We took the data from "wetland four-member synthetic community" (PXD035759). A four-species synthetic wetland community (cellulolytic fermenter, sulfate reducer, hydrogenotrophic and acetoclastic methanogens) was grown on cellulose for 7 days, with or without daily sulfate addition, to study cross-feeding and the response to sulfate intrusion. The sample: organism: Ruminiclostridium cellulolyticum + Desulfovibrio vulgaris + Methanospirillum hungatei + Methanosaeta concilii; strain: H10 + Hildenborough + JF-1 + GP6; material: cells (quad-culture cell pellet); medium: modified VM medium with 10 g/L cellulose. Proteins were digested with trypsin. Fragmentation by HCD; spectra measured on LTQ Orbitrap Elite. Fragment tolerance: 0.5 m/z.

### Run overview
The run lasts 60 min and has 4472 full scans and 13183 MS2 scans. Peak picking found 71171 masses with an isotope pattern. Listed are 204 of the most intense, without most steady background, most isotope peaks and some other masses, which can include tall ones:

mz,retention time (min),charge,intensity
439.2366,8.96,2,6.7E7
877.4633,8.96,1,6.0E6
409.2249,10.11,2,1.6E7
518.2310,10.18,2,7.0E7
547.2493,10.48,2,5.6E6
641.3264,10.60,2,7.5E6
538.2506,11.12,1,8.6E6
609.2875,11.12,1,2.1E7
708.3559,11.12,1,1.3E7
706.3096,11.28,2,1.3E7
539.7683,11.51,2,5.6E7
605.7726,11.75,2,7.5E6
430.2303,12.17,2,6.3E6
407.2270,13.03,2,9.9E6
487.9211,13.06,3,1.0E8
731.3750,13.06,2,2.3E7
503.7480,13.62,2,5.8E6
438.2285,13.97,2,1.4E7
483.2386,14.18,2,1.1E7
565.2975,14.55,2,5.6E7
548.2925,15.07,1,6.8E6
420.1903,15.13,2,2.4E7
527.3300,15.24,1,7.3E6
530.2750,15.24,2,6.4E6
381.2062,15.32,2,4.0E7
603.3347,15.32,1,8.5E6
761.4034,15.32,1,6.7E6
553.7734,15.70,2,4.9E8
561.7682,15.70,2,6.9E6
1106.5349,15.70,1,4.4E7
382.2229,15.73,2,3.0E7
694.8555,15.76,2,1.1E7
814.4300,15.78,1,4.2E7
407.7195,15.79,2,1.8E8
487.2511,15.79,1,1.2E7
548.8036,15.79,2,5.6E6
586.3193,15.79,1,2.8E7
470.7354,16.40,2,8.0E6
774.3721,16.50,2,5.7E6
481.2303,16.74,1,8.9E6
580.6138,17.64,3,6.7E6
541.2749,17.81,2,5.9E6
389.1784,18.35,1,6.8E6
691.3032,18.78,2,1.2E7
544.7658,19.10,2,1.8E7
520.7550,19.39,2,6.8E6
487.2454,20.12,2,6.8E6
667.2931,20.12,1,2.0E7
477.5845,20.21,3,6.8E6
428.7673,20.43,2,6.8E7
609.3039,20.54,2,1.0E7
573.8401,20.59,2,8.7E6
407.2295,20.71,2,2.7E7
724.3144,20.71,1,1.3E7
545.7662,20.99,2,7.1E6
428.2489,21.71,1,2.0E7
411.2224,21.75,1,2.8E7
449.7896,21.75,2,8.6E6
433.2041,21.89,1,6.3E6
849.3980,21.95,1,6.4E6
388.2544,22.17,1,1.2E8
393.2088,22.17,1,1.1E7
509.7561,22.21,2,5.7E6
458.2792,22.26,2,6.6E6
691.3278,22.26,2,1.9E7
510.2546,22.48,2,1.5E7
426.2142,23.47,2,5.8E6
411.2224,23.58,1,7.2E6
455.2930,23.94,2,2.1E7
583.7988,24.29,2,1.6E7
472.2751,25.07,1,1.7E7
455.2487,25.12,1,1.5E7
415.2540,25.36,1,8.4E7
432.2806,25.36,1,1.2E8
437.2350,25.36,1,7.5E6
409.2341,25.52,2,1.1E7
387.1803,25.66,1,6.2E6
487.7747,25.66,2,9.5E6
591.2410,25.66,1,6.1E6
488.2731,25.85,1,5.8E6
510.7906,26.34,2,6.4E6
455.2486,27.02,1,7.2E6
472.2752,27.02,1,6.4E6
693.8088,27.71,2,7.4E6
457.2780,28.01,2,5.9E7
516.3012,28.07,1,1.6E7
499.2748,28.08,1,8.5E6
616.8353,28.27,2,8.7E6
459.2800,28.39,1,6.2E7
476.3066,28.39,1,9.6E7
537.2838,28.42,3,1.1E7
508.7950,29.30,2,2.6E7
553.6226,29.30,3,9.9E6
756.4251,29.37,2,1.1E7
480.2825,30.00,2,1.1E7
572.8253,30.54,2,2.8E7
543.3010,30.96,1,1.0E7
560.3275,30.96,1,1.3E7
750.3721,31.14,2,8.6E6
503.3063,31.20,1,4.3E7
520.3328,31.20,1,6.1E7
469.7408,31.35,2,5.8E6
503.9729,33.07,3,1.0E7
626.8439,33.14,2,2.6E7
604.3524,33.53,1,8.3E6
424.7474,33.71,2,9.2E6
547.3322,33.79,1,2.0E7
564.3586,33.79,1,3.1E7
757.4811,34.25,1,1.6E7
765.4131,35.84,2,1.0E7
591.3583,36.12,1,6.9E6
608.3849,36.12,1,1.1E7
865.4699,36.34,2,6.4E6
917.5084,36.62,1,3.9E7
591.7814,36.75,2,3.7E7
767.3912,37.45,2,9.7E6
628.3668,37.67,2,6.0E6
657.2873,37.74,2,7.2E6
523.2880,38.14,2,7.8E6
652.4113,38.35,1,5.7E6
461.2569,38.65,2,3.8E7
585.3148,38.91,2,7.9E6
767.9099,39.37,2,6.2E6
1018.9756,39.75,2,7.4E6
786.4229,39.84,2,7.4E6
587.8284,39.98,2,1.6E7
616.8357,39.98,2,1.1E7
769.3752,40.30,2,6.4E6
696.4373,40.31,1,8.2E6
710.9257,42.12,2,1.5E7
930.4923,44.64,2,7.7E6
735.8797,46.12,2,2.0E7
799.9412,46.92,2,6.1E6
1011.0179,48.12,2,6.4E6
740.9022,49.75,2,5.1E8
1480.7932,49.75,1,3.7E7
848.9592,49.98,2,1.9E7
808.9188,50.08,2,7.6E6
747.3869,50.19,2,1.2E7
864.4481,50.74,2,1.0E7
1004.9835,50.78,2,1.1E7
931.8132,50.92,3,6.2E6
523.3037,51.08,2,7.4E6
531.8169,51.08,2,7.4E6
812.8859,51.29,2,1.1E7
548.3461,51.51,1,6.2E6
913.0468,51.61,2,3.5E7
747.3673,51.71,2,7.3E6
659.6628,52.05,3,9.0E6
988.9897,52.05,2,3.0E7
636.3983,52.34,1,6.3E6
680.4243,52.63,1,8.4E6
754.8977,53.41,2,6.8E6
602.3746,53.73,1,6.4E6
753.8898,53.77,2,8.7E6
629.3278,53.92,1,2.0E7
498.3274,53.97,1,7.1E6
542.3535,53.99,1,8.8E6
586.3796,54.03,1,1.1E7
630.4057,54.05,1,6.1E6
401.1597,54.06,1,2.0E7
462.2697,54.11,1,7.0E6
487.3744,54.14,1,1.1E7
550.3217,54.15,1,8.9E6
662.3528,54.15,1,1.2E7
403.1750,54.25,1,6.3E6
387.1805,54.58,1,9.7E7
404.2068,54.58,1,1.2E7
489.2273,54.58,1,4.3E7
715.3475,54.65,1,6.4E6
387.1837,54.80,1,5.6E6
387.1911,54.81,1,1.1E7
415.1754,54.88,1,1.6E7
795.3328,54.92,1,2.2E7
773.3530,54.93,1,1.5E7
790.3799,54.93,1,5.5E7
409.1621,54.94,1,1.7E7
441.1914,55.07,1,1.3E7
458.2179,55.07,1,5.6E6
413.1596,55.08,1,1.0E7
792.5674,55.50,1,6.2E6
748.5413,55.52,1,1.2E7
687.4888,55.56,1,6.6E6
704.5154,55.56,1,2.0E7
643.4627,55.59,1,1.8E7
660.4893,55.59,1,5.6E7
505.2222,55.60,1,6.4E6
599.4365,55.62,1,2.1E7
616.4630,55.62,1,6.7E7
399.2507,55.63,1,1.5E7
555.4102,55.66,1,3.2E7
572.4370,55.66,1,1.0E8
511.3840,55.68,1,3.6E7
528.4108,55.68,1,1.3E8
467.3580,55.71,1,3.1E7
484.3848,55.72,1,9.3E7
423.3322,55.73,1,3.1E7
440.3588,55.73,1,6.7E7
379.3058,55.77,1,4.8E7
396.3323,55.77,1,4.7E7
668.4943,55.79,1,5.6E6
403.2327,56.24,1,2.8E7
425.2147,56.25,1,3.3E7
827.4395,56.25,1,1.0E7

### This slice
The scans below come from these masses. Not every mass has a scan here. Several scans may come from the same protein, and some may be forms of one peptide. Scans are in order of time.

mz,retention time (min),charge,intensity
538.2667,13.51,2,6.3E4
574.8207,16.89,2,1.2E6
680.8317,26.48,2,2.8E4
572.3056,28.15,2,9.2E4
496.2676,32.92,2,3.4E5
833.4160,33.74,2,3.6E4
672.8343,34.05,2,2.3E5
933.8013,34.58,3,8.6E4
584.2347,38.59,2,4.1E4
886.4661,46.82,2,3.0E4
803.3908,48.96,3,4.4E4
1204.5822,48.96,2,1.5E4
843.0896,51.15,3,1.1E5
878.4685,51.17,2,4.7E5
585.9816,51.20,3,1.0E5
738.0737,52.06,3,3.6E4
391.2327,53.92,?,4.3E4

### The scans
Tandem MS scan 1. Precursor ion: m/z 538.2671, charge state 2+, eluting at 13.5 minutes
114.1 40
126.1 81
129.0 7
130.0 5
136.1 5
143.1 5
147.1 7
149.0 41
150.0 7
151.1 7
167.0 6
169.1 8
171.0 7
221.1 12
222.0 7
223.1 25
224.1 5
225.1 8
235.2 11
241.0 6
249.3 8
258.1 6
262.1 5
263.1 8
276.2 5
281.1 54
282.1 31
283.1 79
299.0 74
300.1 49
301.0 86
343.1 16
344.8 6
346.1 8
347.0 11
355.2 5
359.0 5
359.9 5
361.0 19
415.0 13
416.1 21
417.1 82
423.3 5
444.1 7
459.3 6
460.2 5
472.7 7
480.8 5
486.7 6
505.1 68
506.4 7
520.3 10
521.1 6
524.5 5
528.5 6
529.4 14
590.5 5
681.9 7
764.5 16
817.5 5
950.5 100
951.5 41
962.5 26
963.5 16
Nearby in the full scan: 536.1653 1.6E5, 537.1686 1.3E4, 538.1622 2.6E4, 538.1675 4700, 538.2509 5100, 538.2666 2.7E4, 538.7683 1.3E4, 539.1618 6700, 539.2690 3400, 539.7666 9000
ID: GLSNDEIAEK [70%]
Assignments: 147.1 [y1]; 276.2 [y2]; 347.0 [y3]; 171.0 [b2]; 129.0 [y1-H2O]; 355.2 [b4-NH3]; 143.1 [a2]; 529.4 [precursor-H2O²⁺]

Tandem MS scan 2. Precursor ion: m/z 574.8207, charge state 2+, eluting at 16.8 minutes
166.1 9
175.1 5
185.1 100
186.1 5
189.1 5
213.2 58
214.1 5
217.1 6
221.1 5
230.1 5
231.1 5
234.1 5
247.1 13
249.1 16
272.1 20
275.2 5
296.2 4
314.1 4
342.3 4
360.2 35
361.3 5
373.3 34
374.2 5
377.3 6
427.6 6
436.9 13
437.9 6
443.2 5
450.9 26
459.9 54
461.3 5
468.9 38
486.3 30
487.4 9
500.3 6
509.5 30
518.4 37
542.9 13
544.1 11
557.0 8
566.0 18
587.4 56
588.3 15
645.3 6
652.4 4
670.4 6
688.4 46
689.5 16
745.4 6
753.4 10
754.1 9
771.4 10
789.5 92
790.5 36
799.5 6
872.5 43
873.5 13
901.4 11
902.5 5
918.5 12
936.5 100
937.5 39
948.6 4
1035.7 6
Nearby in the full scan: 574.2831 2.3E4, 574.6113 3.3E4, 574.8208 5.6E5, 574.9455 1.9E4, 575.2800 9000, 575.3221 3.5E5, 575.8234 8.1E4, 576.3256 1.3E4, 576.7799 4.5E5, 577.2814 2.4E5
ID: IVM(+15.99)TTTITPR [99%]
Assignments: 175.1 [y1]; 272.1 [y2]; 373.3 [y3]; 486.3 [y4]; 587.4 [y5]; 688.4 [y6]; 789.5 [y7]; 936.5 [y8]; 468.9 [y8²⁺]; 1035.7 [y9]; 518.4 [y9²⁺]; 213.2 [b2]; 360.2 [b3]; 461.3 [b4]; 670.4 [y6-H2O]; 771.4 [y7-H2O]; 918.5 [y8-H2O]; 342.3 [b3-H2O]; 443.2 [b4-H2O]; 645.3 [b6-H2O]; 185.1 [a2]; 566.0 [precursor-H2O²⁺]; 361.3 [b3 13C]; 374.2 [y3 13C]; 487.4 [y4 13C]; 588.3 [y5 13C]; 689.5 [y6 13C]; 790.5 [y7 13C]; 937.5 [y8 13C]

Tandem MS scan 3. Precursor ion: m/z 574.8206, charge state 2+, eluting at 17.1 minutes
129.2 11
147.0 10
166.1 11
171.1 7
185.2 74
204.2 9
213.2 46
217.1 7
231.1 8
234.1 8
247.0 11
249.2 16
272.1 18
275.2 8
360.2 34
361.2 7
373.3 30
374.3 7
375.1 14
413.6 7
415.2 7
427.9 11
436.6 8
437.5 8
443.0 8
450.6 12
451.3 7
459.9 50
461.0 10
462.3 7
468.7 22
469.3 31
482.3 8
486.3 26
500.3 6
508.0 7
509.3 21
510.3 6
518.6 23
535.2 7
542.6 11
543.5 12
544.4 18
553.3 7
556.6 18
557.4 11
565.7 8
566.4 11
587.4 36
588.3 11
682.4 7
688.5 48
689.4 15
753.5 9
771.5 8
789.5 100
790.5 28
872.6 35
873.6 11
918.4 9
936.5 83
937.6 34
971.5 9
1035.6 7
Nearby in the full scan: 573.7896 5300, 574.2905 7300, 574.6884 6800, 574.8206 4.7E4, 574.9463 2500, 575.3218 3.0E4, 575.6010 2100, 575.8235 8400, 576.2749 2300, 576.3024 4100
Same precursor as scan 2 and at about the same time. The peaks in common include scan 2's y4, y5, y6, y7, y8, y8²⁺, y9 and y9²⁺.
ID: IVM(+15.99)TTTITPR [99%]
Assignments: 272.1 [y2]; 373.3 [y3]; 486.3 [y4]; 587.4 [y5]; 688.5 [y6]; 789.5 [y7]; 936.5 [y8]; 468.7 [y8²⁺]; 1035.6 [y9]; 518.6 [y9²⁺]; 213.2 [b2]; 360.2 [b3]; 771.5 [y7-H2O]; 459.9 [y8-H2O²⁺]; 544.4 [b5-H2O]; 185.2 [a2]; 361.2 [b3 13C]; 374.3 [y3 13C]; 588.3 [y5 13C]; 689.4 [y6 13C]; 790.5 [y7 13C]; 937.6 [y8 13C]

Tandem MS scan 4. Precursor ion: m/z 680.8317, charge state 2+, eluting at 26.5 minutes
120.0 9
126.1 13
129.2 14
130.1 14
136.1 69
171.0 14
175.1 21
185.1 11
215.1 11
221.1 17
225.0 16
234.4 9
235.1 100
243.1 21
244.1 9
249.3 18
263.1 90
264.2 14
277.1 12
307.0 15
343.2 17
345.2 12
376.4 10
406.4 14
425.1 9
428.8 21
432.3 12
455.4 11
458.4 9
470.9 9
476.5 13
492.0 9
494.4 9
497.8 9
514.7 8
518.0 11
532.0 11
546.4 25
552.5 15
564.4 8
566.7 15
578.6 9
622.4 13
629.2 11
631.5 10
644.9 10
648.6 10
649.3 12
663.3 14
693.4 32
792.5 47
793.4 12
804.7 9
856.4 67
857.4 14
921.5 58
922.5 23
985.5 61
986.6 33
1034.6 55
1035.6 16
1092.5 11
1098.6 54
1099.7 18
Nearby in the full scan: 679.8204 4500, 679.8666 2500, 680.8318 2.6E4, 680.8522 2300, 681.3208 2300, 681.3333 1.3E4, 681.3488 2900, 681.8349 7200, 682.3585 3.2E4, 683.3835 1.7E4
ID: VYIEYM(+15.99)NSGIR [99%]
Assignments: 175.1 [y1]; 345.2 [y3]; 432.3 [y4]; 546.4 [y5]; 693.4 [y6]; 856.4 [y7]; 428.8 [y7²⁺]; 985.5 [y8]; 1098.6 [y9]; 631.5 [y10²⁺]; 263.1 [b2]; 235.1 [a2]; 136.1 [Imm-Y]; 857.4 [y7 13C]; 986.6 [y8 13C]; 1099.7 [y9 13C]

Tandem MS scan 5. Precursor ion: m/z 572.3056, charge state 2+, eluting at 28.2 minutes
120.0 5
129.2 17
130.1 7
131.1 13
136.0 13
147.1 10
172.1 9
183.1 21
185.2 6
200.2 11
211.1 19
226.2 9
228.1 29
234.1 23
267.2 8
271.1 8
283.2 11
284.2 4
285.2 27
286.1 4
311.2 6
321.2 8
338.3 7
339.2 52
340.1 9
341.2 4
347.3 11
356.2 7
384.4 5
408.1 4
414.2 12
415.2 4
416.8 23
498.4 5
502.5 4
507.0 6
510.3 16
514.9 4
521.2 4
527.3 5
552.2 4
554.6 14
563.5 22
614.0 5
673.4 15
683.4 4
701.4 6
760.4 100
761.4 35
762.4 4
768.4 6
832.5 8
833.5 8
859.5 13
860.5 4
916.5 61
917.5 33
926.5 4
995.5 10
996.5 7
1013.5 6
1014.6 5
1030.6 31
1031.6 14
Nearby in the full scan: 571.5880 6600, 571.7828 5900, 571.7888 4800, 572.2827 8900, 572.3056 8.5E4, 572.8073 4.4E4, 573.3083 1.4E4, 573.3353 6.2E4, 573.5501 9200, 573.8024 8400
ID: LNGVSYYISK [99%]
Assignments: 147.1 [y1]; 234.1 [y2]; 347.3 [y3]; 510.3 [y4]; 673.4 [y5]; 760.4 [y6]; 859.5 [y7]; 916.5 [y8]; 1030.6 [y9]; 228.1 [b2]; 285.2 [b3]; 384.4 [b4]; 129.2 [y1-H2O]; 1013.5 [y9-NH3]; 211.1 [b2-NH3]; 267.2 [b3-H2O]; 200.2 [a2]; 356.2 [a4]; 563.5 [precursor-H2O²⁺]; 136.0 [Imm-Y]; 761.4 [y6 13C]; 860.5 [y7 13C]; 917.5 [y8 13C]; 1014.6 [y9-NH3 13C]; 1031.6 [y9 13C]

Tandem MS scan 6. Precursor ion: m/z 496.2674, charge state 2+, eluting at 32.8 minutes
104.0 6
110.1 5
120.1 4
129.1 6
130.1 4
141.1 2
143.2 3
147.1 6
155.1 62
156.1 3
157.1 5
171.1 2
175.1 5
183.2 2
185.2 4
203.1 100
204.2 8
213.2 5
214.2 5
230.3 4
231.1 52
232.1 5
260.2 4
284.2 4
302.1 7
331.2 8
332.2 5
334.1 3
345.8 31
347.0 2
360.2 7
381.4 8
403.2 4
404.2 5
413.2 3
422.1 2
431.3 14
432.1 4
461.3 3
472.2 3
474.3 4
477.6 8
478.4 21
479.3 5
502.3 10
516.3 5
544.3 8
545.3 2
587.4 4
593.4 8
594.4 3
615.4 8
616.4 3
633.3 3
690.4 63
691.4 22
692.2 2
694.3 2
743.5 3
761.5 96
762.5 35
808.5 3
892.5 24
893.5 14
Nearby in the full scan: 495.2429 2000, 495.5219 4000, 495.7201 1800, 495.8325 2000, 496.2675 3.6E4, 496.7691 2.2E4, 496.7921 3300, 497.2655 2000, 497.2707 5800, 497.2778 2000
ID: VMAPDFALK [99%]
Assignments: 147.1 [y1]; 260.2 [y2]; 331.2 [y3]; 478.4 [y4]; 593.4 [y5]; 690.4 [y6]; 345.8 [y6²⁺]; 761.5 [y7]; 892.5 [y8]; 231.1 [b2]; 302.1 [b3]; 129.1 [y1-H2O]; 743.5 [y7-H2O]; 213.2 [b2-H2O]; 284.2 [b3-H2O]; 203.1 [a2]; 633.3 [a6]; 104.0 [Imm-M]; 120.1 [Imm-F]; 479.3 [y4 13C]; 594.4 [y5 13C]; 691.4 [y6 13C]; 762.5 [y7 13C]; 893.5 [y8 13C]

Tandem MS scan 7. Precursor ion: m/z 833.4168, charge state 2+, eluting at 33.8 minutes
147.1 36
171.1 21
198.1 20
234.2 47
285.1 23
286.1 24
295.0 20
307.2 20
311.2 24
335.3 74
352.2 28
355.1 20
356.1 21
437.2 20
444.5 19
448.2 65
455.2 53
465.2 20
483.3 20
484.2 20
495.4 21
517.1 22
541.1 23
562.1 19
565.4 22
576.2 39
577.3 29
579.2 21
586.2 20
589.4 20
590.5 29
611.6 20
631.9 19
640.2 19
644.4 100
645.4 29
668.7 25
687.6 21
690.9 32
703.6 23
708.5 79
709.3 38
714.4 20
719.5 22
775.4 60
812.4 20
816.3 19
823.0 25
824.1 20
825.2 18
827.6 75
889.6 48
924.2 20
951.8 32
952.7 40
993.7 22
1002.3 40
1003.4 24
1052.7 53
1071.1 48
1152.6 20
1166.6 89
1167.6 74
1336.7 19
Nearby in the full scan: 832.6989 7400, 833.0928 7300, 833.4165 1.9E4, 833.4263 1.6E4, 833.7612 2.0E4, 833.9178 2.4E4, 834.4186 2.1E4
ID: GSANGINYNMPVITSK [99%]
Assignments: 147.1 [y1]; 234.2 [y2]; 335.3 [y3]; 448.2 [y4]; 644.4 [y6]; 775.4 [y7]; 889.6 [y8]; 1052.7 [y9]; 1166.6 [y10]; 1336.7 [y12]; 198.1 [b3-H2O]; 483.3 [b6-NH3]; 586.2 [a7]; 645.4 [y6 13C]; 1167.6 [y10 13C]

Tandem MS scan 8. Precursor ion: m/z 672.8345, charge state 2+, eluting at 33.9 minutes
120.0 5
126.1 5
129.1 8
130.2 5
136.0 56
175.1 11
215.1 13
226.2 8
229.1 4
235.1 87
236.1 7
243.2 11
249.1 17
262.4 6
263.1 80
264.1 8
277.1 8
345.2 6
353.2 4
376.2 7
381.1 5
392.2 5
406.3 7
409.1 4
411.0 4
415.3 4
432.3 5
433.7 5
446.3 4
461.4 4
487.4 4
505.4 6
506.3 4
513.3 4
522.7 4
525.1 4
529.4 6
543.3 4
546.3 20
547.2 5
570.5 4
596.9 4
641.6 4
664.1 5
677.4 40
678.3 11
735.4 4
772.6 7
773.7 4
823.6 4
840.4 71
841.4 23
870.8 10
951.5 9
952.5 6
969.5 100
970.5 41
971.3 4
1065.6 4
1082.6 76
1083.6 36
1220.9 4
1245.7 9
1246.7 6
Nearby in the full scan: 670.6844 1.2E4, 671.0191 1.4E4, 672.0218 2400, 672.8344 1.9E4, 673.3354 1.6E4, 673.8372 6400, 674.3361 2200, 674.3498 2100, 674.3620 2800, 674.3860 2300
Against scan 4, the neutral mass is about 15.99 Da lighter. Recurring here: that scan's b2, y1, y3, y4 and y5. Shifted by that mass: that scan's y6 to 677.4, y7 to 840.4, y8 to 969.5, y9 to 1082.6.
ID: VYIEYMNSGIR [98%]
Assignments: 175.1 [y1]; 345.2 [y3]; 432.3 [y4]; 546.3 [y5]; 677.4 [y6]; 840.4 [y7]; 969.5 [y8]; 1082.6 [y9]; 1245.7 [y10]; 263.1 [b2]; 376.2 [b3]; 505.4 [b4]; 415.3 [y4-NH3]; 529.4 [y5-NH3]; 951.5 [y8-H2O]; 1065.6 [y9-NH3]; 487.4 [b4-H2O]; 235.1 [a2]; 136.0 [Imm-Y]; 547.2 [y5 13C]; 678.3 [y6 13C]; 841.4 [y7 13C]; 970.5 [y8 13C]; 1083.6 [y9 13C]; 1246.7 [y10 13C]

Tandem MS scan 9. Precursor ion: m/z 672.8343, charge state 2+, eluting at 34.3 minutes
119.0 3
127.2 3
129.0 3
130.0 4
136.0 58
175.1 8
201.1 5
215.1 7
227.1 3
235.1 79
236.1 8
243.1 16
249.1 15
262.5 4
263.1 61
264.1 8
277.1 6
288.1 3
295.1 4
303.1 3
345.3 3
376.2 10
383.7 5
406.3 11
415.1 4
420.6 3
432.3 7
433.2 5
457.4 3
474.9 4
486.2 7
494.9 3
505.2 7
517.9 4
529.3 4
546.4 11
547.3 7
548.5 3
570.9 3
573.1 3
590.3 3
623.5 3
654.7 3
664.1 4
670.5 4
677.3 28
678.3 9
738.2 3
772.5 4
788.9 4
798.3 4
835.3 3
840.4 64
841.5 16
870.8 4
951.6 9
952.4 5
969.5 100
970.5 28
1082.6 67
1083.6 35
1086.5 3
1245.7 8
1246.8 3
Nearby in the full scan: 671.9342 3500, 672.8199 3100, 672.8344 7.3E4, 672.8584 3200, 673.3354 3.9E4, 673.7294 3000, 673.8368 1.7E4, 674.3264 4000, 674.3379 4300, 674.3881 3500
The same precursor as scan 8 and at about the same time. Recurring here: scan 8's y3, y4, y5, y6, y7, y8, y9 and y10.
ID: VYIEYMNSGIR [99%]
Assignments: 175.1 [y1]; 288.1 [y2]; 345.3 [y3]; 432.3 [y4]; 546.4 [y5]; 677.3 [y6]; 840.4 [y7]; 969.5 [y8]; 1082.6 [y9]; 1245.7 [y10]; 623.5 [y10²⁺]; 263.1 [b2]; 376.2 [b3]; 505.2 [b4]; 529.3 [y5-NH3]; 235.1 [a2]; 136.0 [Imm-Y]; 678.3 [y6 13C]; 841.5 [y7 13C]; 970.5 [y8 13C]; 1083.6 [y9 13C]; 1246.8 [y10 13C]

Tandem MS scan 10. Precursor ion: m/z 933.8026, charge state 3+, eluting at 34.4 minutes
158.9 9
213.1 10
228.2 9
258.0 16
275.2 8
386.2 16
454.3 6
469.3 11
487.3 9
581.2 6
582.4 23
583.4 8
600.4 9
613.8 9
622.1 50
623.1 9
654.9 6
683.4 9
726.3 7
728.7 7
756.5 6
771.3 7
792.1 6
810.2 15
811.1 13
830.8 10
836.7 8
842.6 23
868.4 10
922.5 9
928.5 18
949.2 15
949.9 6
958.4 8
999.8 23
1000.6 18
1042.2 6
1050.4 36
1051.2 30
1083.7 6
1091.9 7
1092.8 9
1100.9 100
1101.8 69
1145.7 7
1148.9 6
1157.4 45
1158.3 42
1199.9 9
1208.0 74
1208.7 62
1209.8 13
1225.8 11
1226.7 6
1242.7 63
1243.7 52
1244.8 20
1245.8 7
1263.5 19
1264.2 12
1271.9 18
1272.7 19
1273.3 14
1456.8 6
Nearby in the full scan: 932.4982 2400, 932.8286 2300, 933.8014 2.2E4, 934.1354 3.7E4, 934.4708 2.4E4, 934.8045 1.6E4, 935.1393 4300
ID: TGVQTLTTTYDYNVPNSNNNSLVRK [99%]
Assignments: 1145.7 [y10]; 1242.7 [y11]; 622.1 [y11²⁺]; 810.2 [y14²⁺]; 949.2 [y16²⁺]; 999.8 [y17²⁺]; 1050.4 [y18²⁺]; 1100.9 [y19²⁺]; 1157.4 [y20²⁺]; 1208.0 [y21²⁺]; 1271.9 [y22²⁺]; 158.9 [b2]; 258.0 [b3]; 386.2 [b4]; 487.3 [b5]; 600.4 [b6]; 928.5 [b17²⁺]; 1199.9 [b22²⁺]; 469.3 [b5-H2O]; 582.4 [b6-H2O]; 683.4 [b7-H2O]; 1243.7 [y11 13C]

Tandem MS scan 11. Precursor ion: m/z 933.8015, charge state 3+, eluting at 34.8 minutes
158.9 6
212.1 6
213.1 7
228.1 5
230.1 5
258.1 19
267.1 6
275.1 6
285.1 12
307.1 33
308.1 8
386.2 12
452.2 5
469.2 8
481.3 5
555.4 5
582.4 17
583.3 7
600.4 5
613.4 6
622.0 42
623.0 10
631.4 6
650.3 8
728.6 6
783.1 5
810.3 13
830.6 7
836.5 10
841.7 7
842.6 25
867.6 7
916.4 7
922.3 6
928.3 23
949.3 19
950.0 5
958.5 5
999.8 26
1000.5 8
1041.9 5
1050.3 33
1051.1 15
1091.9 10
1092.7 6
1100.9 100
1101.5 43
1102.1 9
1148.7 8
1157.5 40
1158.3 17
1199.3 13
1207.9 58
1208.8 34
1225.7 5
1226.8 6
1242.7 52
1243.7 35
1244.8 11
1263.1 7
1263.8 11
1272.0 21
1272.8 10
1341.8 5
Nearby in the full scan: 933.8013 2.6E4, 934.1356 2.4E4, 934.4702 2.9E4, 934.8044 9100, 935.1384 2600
The same precursor as scan 10 and at about the same time. The peaks in common include scan 10's y14²⁺, y16²⁺, y17²⁺, y18²⁺, y19²⁺, y20²⁺, y21²⁺ and y22²⁺.
ID: TGVQTLTTTYDYNVPNSNNNSLVRK [99%]
Assignments: 830.6 [y7]; 1242.7 [y11]; 622.0 [y11²⁺]; 1341.8 [y12]; 728.6 [y13²⁺]; 810.3 [y14²⁺]; 867.6 [y15²⁺]; 949.3 [y16²⁺]; 999.8 [y17²⁺]; 1050.3 [y18²⁺]; 1100.9 [y19²⁺]; 1157.5 [y20²⁺]; 1207.9 [y21²⁺]; 1272.0 [y22²⁺]; 158.9 [b2]; 258.1 [b3]; 386.2 [b4]; 600.4 [b6]; 285.1 [y2-H2O]; 469.2 [b5-H2O]; 582.4 [b6-H2O]; 230.1 [a3]; 1091.9 [y19-H2O²⁺ or y19-NH3²⁺]; 1243.7 [y11 13C]

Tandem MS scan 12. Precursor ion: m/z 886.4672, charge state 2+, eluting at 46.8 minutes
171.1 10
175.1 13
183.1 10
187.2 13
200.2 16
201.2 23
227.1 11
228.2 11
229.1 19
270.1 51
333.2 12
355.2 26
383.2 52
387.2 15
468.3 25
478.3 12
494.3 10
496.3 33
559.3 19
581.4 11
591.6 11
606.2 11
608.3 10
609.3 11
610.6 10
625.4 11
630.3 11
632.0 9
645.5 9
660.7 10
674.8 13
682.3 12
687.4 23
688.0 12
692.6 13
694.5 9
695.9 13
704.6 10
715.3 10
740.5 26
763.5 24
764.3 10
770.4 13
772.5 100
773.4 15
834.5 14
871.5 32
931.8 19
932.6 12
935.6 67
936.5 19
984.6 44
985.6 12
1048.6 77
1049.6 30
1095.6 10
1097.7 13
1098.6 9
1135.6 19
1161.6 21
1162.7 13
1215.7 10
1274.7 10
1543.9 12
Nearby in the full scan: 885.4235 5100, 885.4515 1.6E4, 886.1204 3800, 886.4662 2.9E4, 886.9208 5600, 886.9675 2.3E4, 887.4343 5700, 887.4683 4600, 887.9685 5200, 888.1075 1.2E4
ID: VEPGDLILTM(+15.99)GAGDIVR [98%]
Assignments: 175.1 [y1]; 387.2 [y3]; 559.3 [y5]; 630.3 [y6]; 687.4 [y7]; 834.5 [y8]; 935.6 [y9]; 468.3 [y9²⁺]; 1048.6 [y10]; 1161.6 [y11]; 581.4 [y11²⁺]; 1274.7 [y12]; 1543.9 [y15]; 772.5 [y15²⁺]; 229.1 [b2]; 383.2 [b4]; 201.2 [a2]; 355.2 [a4]; 936.5 [y9 13C]; 1049.6 [y10 13C]; 1162.7 [y11 13C]

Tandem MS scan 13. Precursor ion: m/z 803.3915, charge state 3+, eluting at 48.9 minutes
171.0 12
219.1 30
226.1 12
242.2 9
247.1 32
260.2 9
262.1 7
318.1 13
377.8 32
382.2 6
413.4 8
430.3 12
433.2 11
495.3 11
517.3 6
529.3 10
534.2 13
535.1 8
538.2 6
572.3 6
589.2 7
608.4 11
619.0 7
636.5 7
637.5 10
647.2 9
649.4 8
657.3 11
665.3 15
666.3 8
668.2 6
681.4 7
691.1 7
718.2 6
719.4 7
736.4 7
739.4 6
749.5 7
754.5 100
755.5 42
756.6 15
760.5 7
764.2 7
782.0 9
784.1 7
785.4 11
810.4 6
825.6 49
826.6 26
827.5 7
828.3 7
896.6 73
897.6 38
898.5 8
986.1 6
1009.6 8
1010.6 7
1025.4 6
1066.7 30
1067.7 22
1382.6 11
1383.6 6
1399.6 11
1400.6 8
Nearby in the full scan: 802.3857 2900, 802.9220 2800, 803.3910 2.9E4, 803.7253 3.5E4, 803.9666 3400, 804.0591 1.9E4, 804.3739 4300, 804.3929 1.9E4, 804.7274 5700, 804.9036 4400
ID: DMADTMYNTGNGAGLAAPQVGILK [99%]
Assignments: 260.2 [y2]; 430.3 [y4]; 529.3 [y5]; 657.3 [y6]; 754.5 [y7]; 377.8 [y7²⁺]; 825.6 [y8]; 413.4 [y8²⁺]; 896.6 [y9]; 1009.6 [y10]; 1066.7 [y11]; 247.1 [b2]; 318.1 [b3]; 433.2 [b4]; 534.2 [b5]; 665.3 [b6]; 636.5 [b12²⁺]; 1399.6 [b14]; 242.2 [y2-H2O]; 782.0 [y17-H2O²⁺]; 647.2 [b6-H2O]; 810.4 [b7-H2O]; 1025.4 [b9-H2O]; 1382.6 [b14-NH3]; 219.1 [a2]; 666.3 [b6 13C]; 755.5 [y7 13C]; 826.6 [y8 13C]; 897.6 [y9 13C]; 1067.7 [y11 13C]; 1383.6 [b14-NH3 13C]; 1400.6 [b14 13C]

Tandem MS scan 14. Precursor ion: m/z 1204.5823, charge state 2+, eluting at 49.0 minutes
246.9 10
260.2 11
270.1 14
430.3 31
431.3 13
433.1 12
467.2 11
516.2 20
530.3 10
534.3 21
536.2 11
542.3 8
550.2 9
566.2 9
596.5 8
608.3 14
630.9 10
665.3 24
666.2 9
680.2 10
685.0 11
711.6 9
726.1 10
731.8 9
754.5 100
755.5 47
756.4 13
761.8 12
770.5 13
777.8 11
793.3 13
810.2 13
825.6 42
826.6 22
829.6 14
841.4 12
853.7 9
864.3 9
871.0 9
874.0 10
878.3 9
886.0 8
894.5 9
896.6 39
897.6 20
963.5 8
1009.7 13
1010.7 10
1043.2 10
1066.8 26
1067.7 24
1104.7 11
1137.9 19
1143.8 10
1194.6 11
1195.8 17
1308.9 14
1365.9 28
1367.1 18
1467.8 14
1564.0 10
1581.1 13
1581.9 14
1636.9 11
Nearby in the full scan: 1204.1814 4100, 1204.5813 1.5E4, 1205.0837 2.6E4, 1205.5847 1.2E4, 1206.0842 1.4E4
The same neutral mass as scan 13, at another charge and at about the same time. The peaks in common include that scan's b6, y2, y4, y7, y8, y9, y10 and y11.
ID: DMADTMYNTGNGAGLAAPQVGILK [99%]
Assignments: 260.2 [y2]; 430.3 [y4]; 754.5 [y7]; 825.6 [y8]; 896.6 [y9]; 1009.7 [y10]; 1066.8 [y11]; 1137.9 [y12]; 1308.9 [y14]; 1365.9 [y15]; 1581.1 [y17]; 433.1 [b4]; 534.3 [b5]; 665.3 [b6]; 516.2 [b5-H2O]; 1636.9 [b17-H2O]; 1195.8 [precursor-H2O²⁺]; 666.2 [b6 13C]; 755.5 [y7 13C]; 826.6 [y8 13C]; 897.6 [y9 13C]; 1010.7 [y10 13C]; 1367.1 [y15 13C]; 1581.9 [y17 13C]

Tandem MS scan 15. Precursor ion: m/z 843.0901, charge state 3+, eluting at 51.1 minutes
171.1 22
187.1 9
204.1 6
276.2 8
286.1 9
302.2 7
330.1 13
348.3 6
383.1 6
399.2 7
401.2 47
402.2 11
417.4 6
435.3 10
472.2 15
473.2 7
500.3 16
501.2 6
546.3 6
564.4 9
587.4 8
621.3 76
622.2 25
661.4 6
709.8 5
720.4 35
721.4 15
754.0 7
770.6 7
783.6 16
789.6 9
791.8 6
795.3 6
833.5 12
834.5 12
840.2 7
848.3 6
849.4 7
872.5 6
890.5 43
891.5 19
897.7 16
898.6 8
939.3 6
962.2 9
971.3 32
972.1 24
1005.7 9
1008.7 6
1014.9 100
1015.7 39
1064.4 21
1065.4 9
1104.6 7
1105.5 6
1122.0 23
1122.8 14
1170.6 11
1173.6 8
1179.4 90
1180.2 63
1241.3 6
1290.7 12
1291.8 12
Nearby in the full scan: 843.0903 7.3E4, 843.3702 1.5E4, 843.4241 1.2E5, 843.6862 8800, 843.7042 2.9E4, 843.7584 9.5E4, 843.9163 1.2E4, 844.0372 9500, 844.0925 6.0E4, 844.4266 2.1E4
ID: AVDDVSFDIFKGETLGLVGESGSGK [99%]
Assignments: 204.1 [y2]; 348.3 [y4]; 435.3 [y5]; 564.4 [y6]; 621.3 [y7]; 720.4 [y8]; 833.5 [y9]; 890.5 [y10]; 1104.6 [y12]; 1290.7 [y14]; 783.6 [y16²⁺]; 840.2 [y17²⁺]; 897.7 [y18²⁺]; 971.3 [y19²⁺]; 1014.9 [y20²⁺]; 1064.4 [y21²⁺]; 1122.0 [y22²⁺]; 1179.4 [y23²⁺]; 171.1 [b2]; 286.1 [b3]; 401.2 [b4]; 500.3 [b5]; 587.4 [b6]; 849.4 [b8]; 187.1 [y2-NH3]; 330.1 [y4-H2O]; 546.3 [y6-H2O]; 872.5 [y10-H2O]; 962.2 [y19-H2O²⁺]; 1005.7 [y20-H2O²⁺]; 383.1 [b4-H2O]; 754.0 [b14-H2O²⁺]; 472.2 [a5]; 402.2 [b4 13C]; 501.2 [b5 13C]; 622.2 [y7 13C]; 721.4 [y8 13C]; 891.5 [y10 13C]; 1291.8 [y14 13C]

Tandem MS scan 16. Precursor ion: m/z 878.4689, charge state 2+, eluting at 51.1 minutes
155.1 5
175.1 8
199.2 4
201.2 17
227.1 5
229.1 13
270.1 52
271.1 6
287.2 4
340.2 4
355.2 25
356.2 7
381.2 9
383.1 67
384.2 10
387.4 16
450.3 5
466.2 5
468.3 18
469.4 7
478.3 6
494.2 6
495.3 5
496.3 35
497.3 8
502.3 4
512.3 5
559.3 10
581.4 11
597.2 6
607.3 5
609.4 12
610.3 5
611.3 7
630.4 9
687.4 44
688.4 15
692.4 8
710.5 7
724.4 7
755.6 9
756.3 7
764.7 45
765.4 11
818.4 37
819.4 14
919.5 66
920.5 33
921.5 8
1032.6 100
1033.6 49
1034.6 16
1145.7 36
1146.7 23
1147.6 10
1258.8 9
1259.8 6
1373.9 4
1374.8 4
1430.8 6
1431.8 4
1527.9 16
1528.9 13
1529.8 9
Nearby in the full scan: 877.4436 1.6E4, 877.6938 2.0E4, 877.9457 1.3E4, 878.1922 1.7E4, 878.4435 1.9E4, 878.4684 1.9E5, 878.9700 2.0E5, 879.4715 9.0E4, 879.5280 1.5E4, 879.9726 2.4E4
Against scan 12, this peptide measures about 16.00 Da lighter. The peaks in common include that scan's b2, b4, y1, y3, y5, y6 and y7. Shifted by that mass: that scan's y8 to 818.4, y9 to 919.5, y10 to 1032.6, y11 to 1145.7, y12 to 1258.8.
ID: VEPGDLILTMGAGDIVR [99%]
Assignments: 175.1 [y1]; 387.4 [y3]; 502.3 [y4]; 559.3 [y5]; 630.4 [y6]; 687.4 [y7]; 818.4 [y8]; 919.5 [y9]; 1032.6 [y10]; 1145.7 [y11]; 1258.8 [y12]; 1373.9 [y13]; 1430.8 [y14]; 1527.9 [y15]; 764.7 [y15²⁺]; 229.1 [b2]; 383.1 [b4]; 611.3 [b6]; 724.4 [b7]; 755.6 [y15-H2O²⁺]; 201.2 [a2]; 355.2 [a4]; 384.2 [b4 13C]; 688.4 [y7 13C]; 819.4 [y8 13C]; 920.5 [y9 13C]; 1033.6 [y10 13C]; 1146.7 [y11 13C]; 1259.8 [y12 13C]; 1374.8 [y13 13C]; 1431.8 [y14 13C]; 1528.9 [y15 13C]

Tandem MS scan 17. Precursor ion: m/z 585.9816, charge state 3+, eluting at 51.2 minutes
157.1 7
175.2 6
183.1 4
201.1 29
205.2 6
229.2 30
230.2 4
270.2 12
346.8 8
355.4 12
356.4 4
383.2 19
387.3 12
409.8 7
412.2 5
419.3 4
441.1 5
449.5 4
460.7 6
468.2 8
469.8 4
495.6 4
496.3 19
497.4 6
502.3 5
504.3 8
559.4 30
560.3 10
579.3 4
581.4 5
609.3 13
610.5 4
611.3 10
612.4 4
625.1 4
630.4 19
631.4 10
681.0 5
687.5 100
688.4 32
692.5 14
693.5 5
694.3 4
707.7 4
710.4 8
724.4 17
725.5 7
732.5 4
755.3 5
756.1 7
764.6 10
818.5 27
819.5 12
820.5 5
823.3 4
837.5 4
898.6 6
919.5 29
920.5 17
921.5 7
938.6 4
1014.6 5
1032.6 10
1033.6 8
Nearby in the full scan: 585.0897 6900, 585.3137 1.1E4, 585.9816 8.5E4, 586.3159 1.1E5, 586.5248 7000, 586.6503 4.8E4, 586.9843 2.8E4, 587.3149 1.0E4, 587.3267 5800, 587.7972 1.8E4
Same neutral mass as scan 16, in a different charge state and at about the same time. Recurring here: that scan's y4, y5, y6, y7, y8, y9, y10 and y15²⁺.
ID: VEPGDLILTMGAGDIVR [99%]
Assignments: 175.2 [y1]; 387.3 [y3]; 502.3 [y4]; 559.4 [y5]; 630.4 [y6]; 687.5 [y7]; 818.5 [y8]; 409.8 [y8²⁺]; 919.5 [y9]; 1032.6 [y10]; 764.6 [y15²⁺]; 229.2 [b2]; 383.2 [b4]; 611.3 [b6]; 724.4 [b7]; 837.5 [b8]; 419.3 [b8²⁺]; 938.6 [b9]; 469.8 [b9²⁺]; 157.1 [y1-H2O]; 1014.6 [y10-H2O]; 201.1 [a2]; 560.3 [y5 13C]; 631.4 [y6 13C]; 688.4 [y7 13C]; 725.5 [b7 13C]; 819.5 [y8 13C]; 920.5 [y9 13C]; 1033.6 [y10 13C]

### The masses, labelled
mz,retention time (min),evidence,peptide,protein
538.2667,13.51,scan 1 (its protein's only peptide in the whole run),GLSNDEIAEK (uncertain),"Uncharacterized protein (B8I3M2), if the peptide is right (rests on one peptide)"
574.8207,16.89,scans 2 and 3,IVM(+15.99)TTTITPR,S-layer domain protein (B8I596)
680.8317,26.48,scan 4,VYIEYM(+15.99)NSGIR,S-layer domain protein (B8I596)
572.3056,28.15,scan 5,LNGVSYYISK,S-layer domain protein (B8I596)
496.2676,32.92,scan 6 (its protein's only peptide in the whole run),VMAPDFALK,Alkyl hydroperoxide reductase/ Thiol specific antioxidant/ Mal allergen (B8I2L9) (rests on one peptide)
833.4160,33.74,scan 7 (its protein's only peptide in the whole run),GSANGINYNMPVITSK,Cell shape-determining protein MreC (B8I6P8) (rests on one peptide)
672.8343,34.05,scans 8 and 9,VYIEYMNSGIR,S-layer domain protein (B8I596)
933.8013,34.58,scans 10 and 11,TGVQTLTTTYDYNVPNSNNNSLVRK,S-layer domain protein (B8I596)
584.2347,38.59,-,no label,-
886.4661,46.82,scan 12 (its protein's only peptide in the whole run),VEPGDLILTM(+15.99)GAGDIVR,murC (rests on one peptide)
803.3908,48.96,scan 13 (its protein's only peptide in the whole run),DMADTMYNTGNGAGLAAPQVGILK,def (rests on one peptide)
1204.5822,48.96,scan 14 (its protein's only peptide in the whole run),DMADTMYNTGNGAGLAAPQVGILK,def (rests on one peptide)
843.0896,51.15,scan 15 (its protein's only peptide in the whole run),AVDDVSFDIFKGETLGLVGESGSGK,"Oligopeptide/dipeptide ABC transporter, ATPase subunit (B8I3V6) (rests on one peptide)"
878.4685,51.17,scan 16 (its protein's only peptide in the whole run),VEPGDLILTMGAGDIVR,murC (rests on one peptide)
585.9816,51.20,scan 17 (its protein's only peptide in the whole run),VEPGDLILTMGAGDIVR,murC (rests on one peptide)
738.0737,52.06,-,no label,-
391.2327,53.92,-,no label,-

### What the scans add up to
- Scans 2, 3, 4, 5, 8, 9, 10 and 11: 4 peptides of S-layer domain protein (Ccel_0289, B8I596). These scans cover residues 100-134, 154-163 and 513-523 of its 534 residues.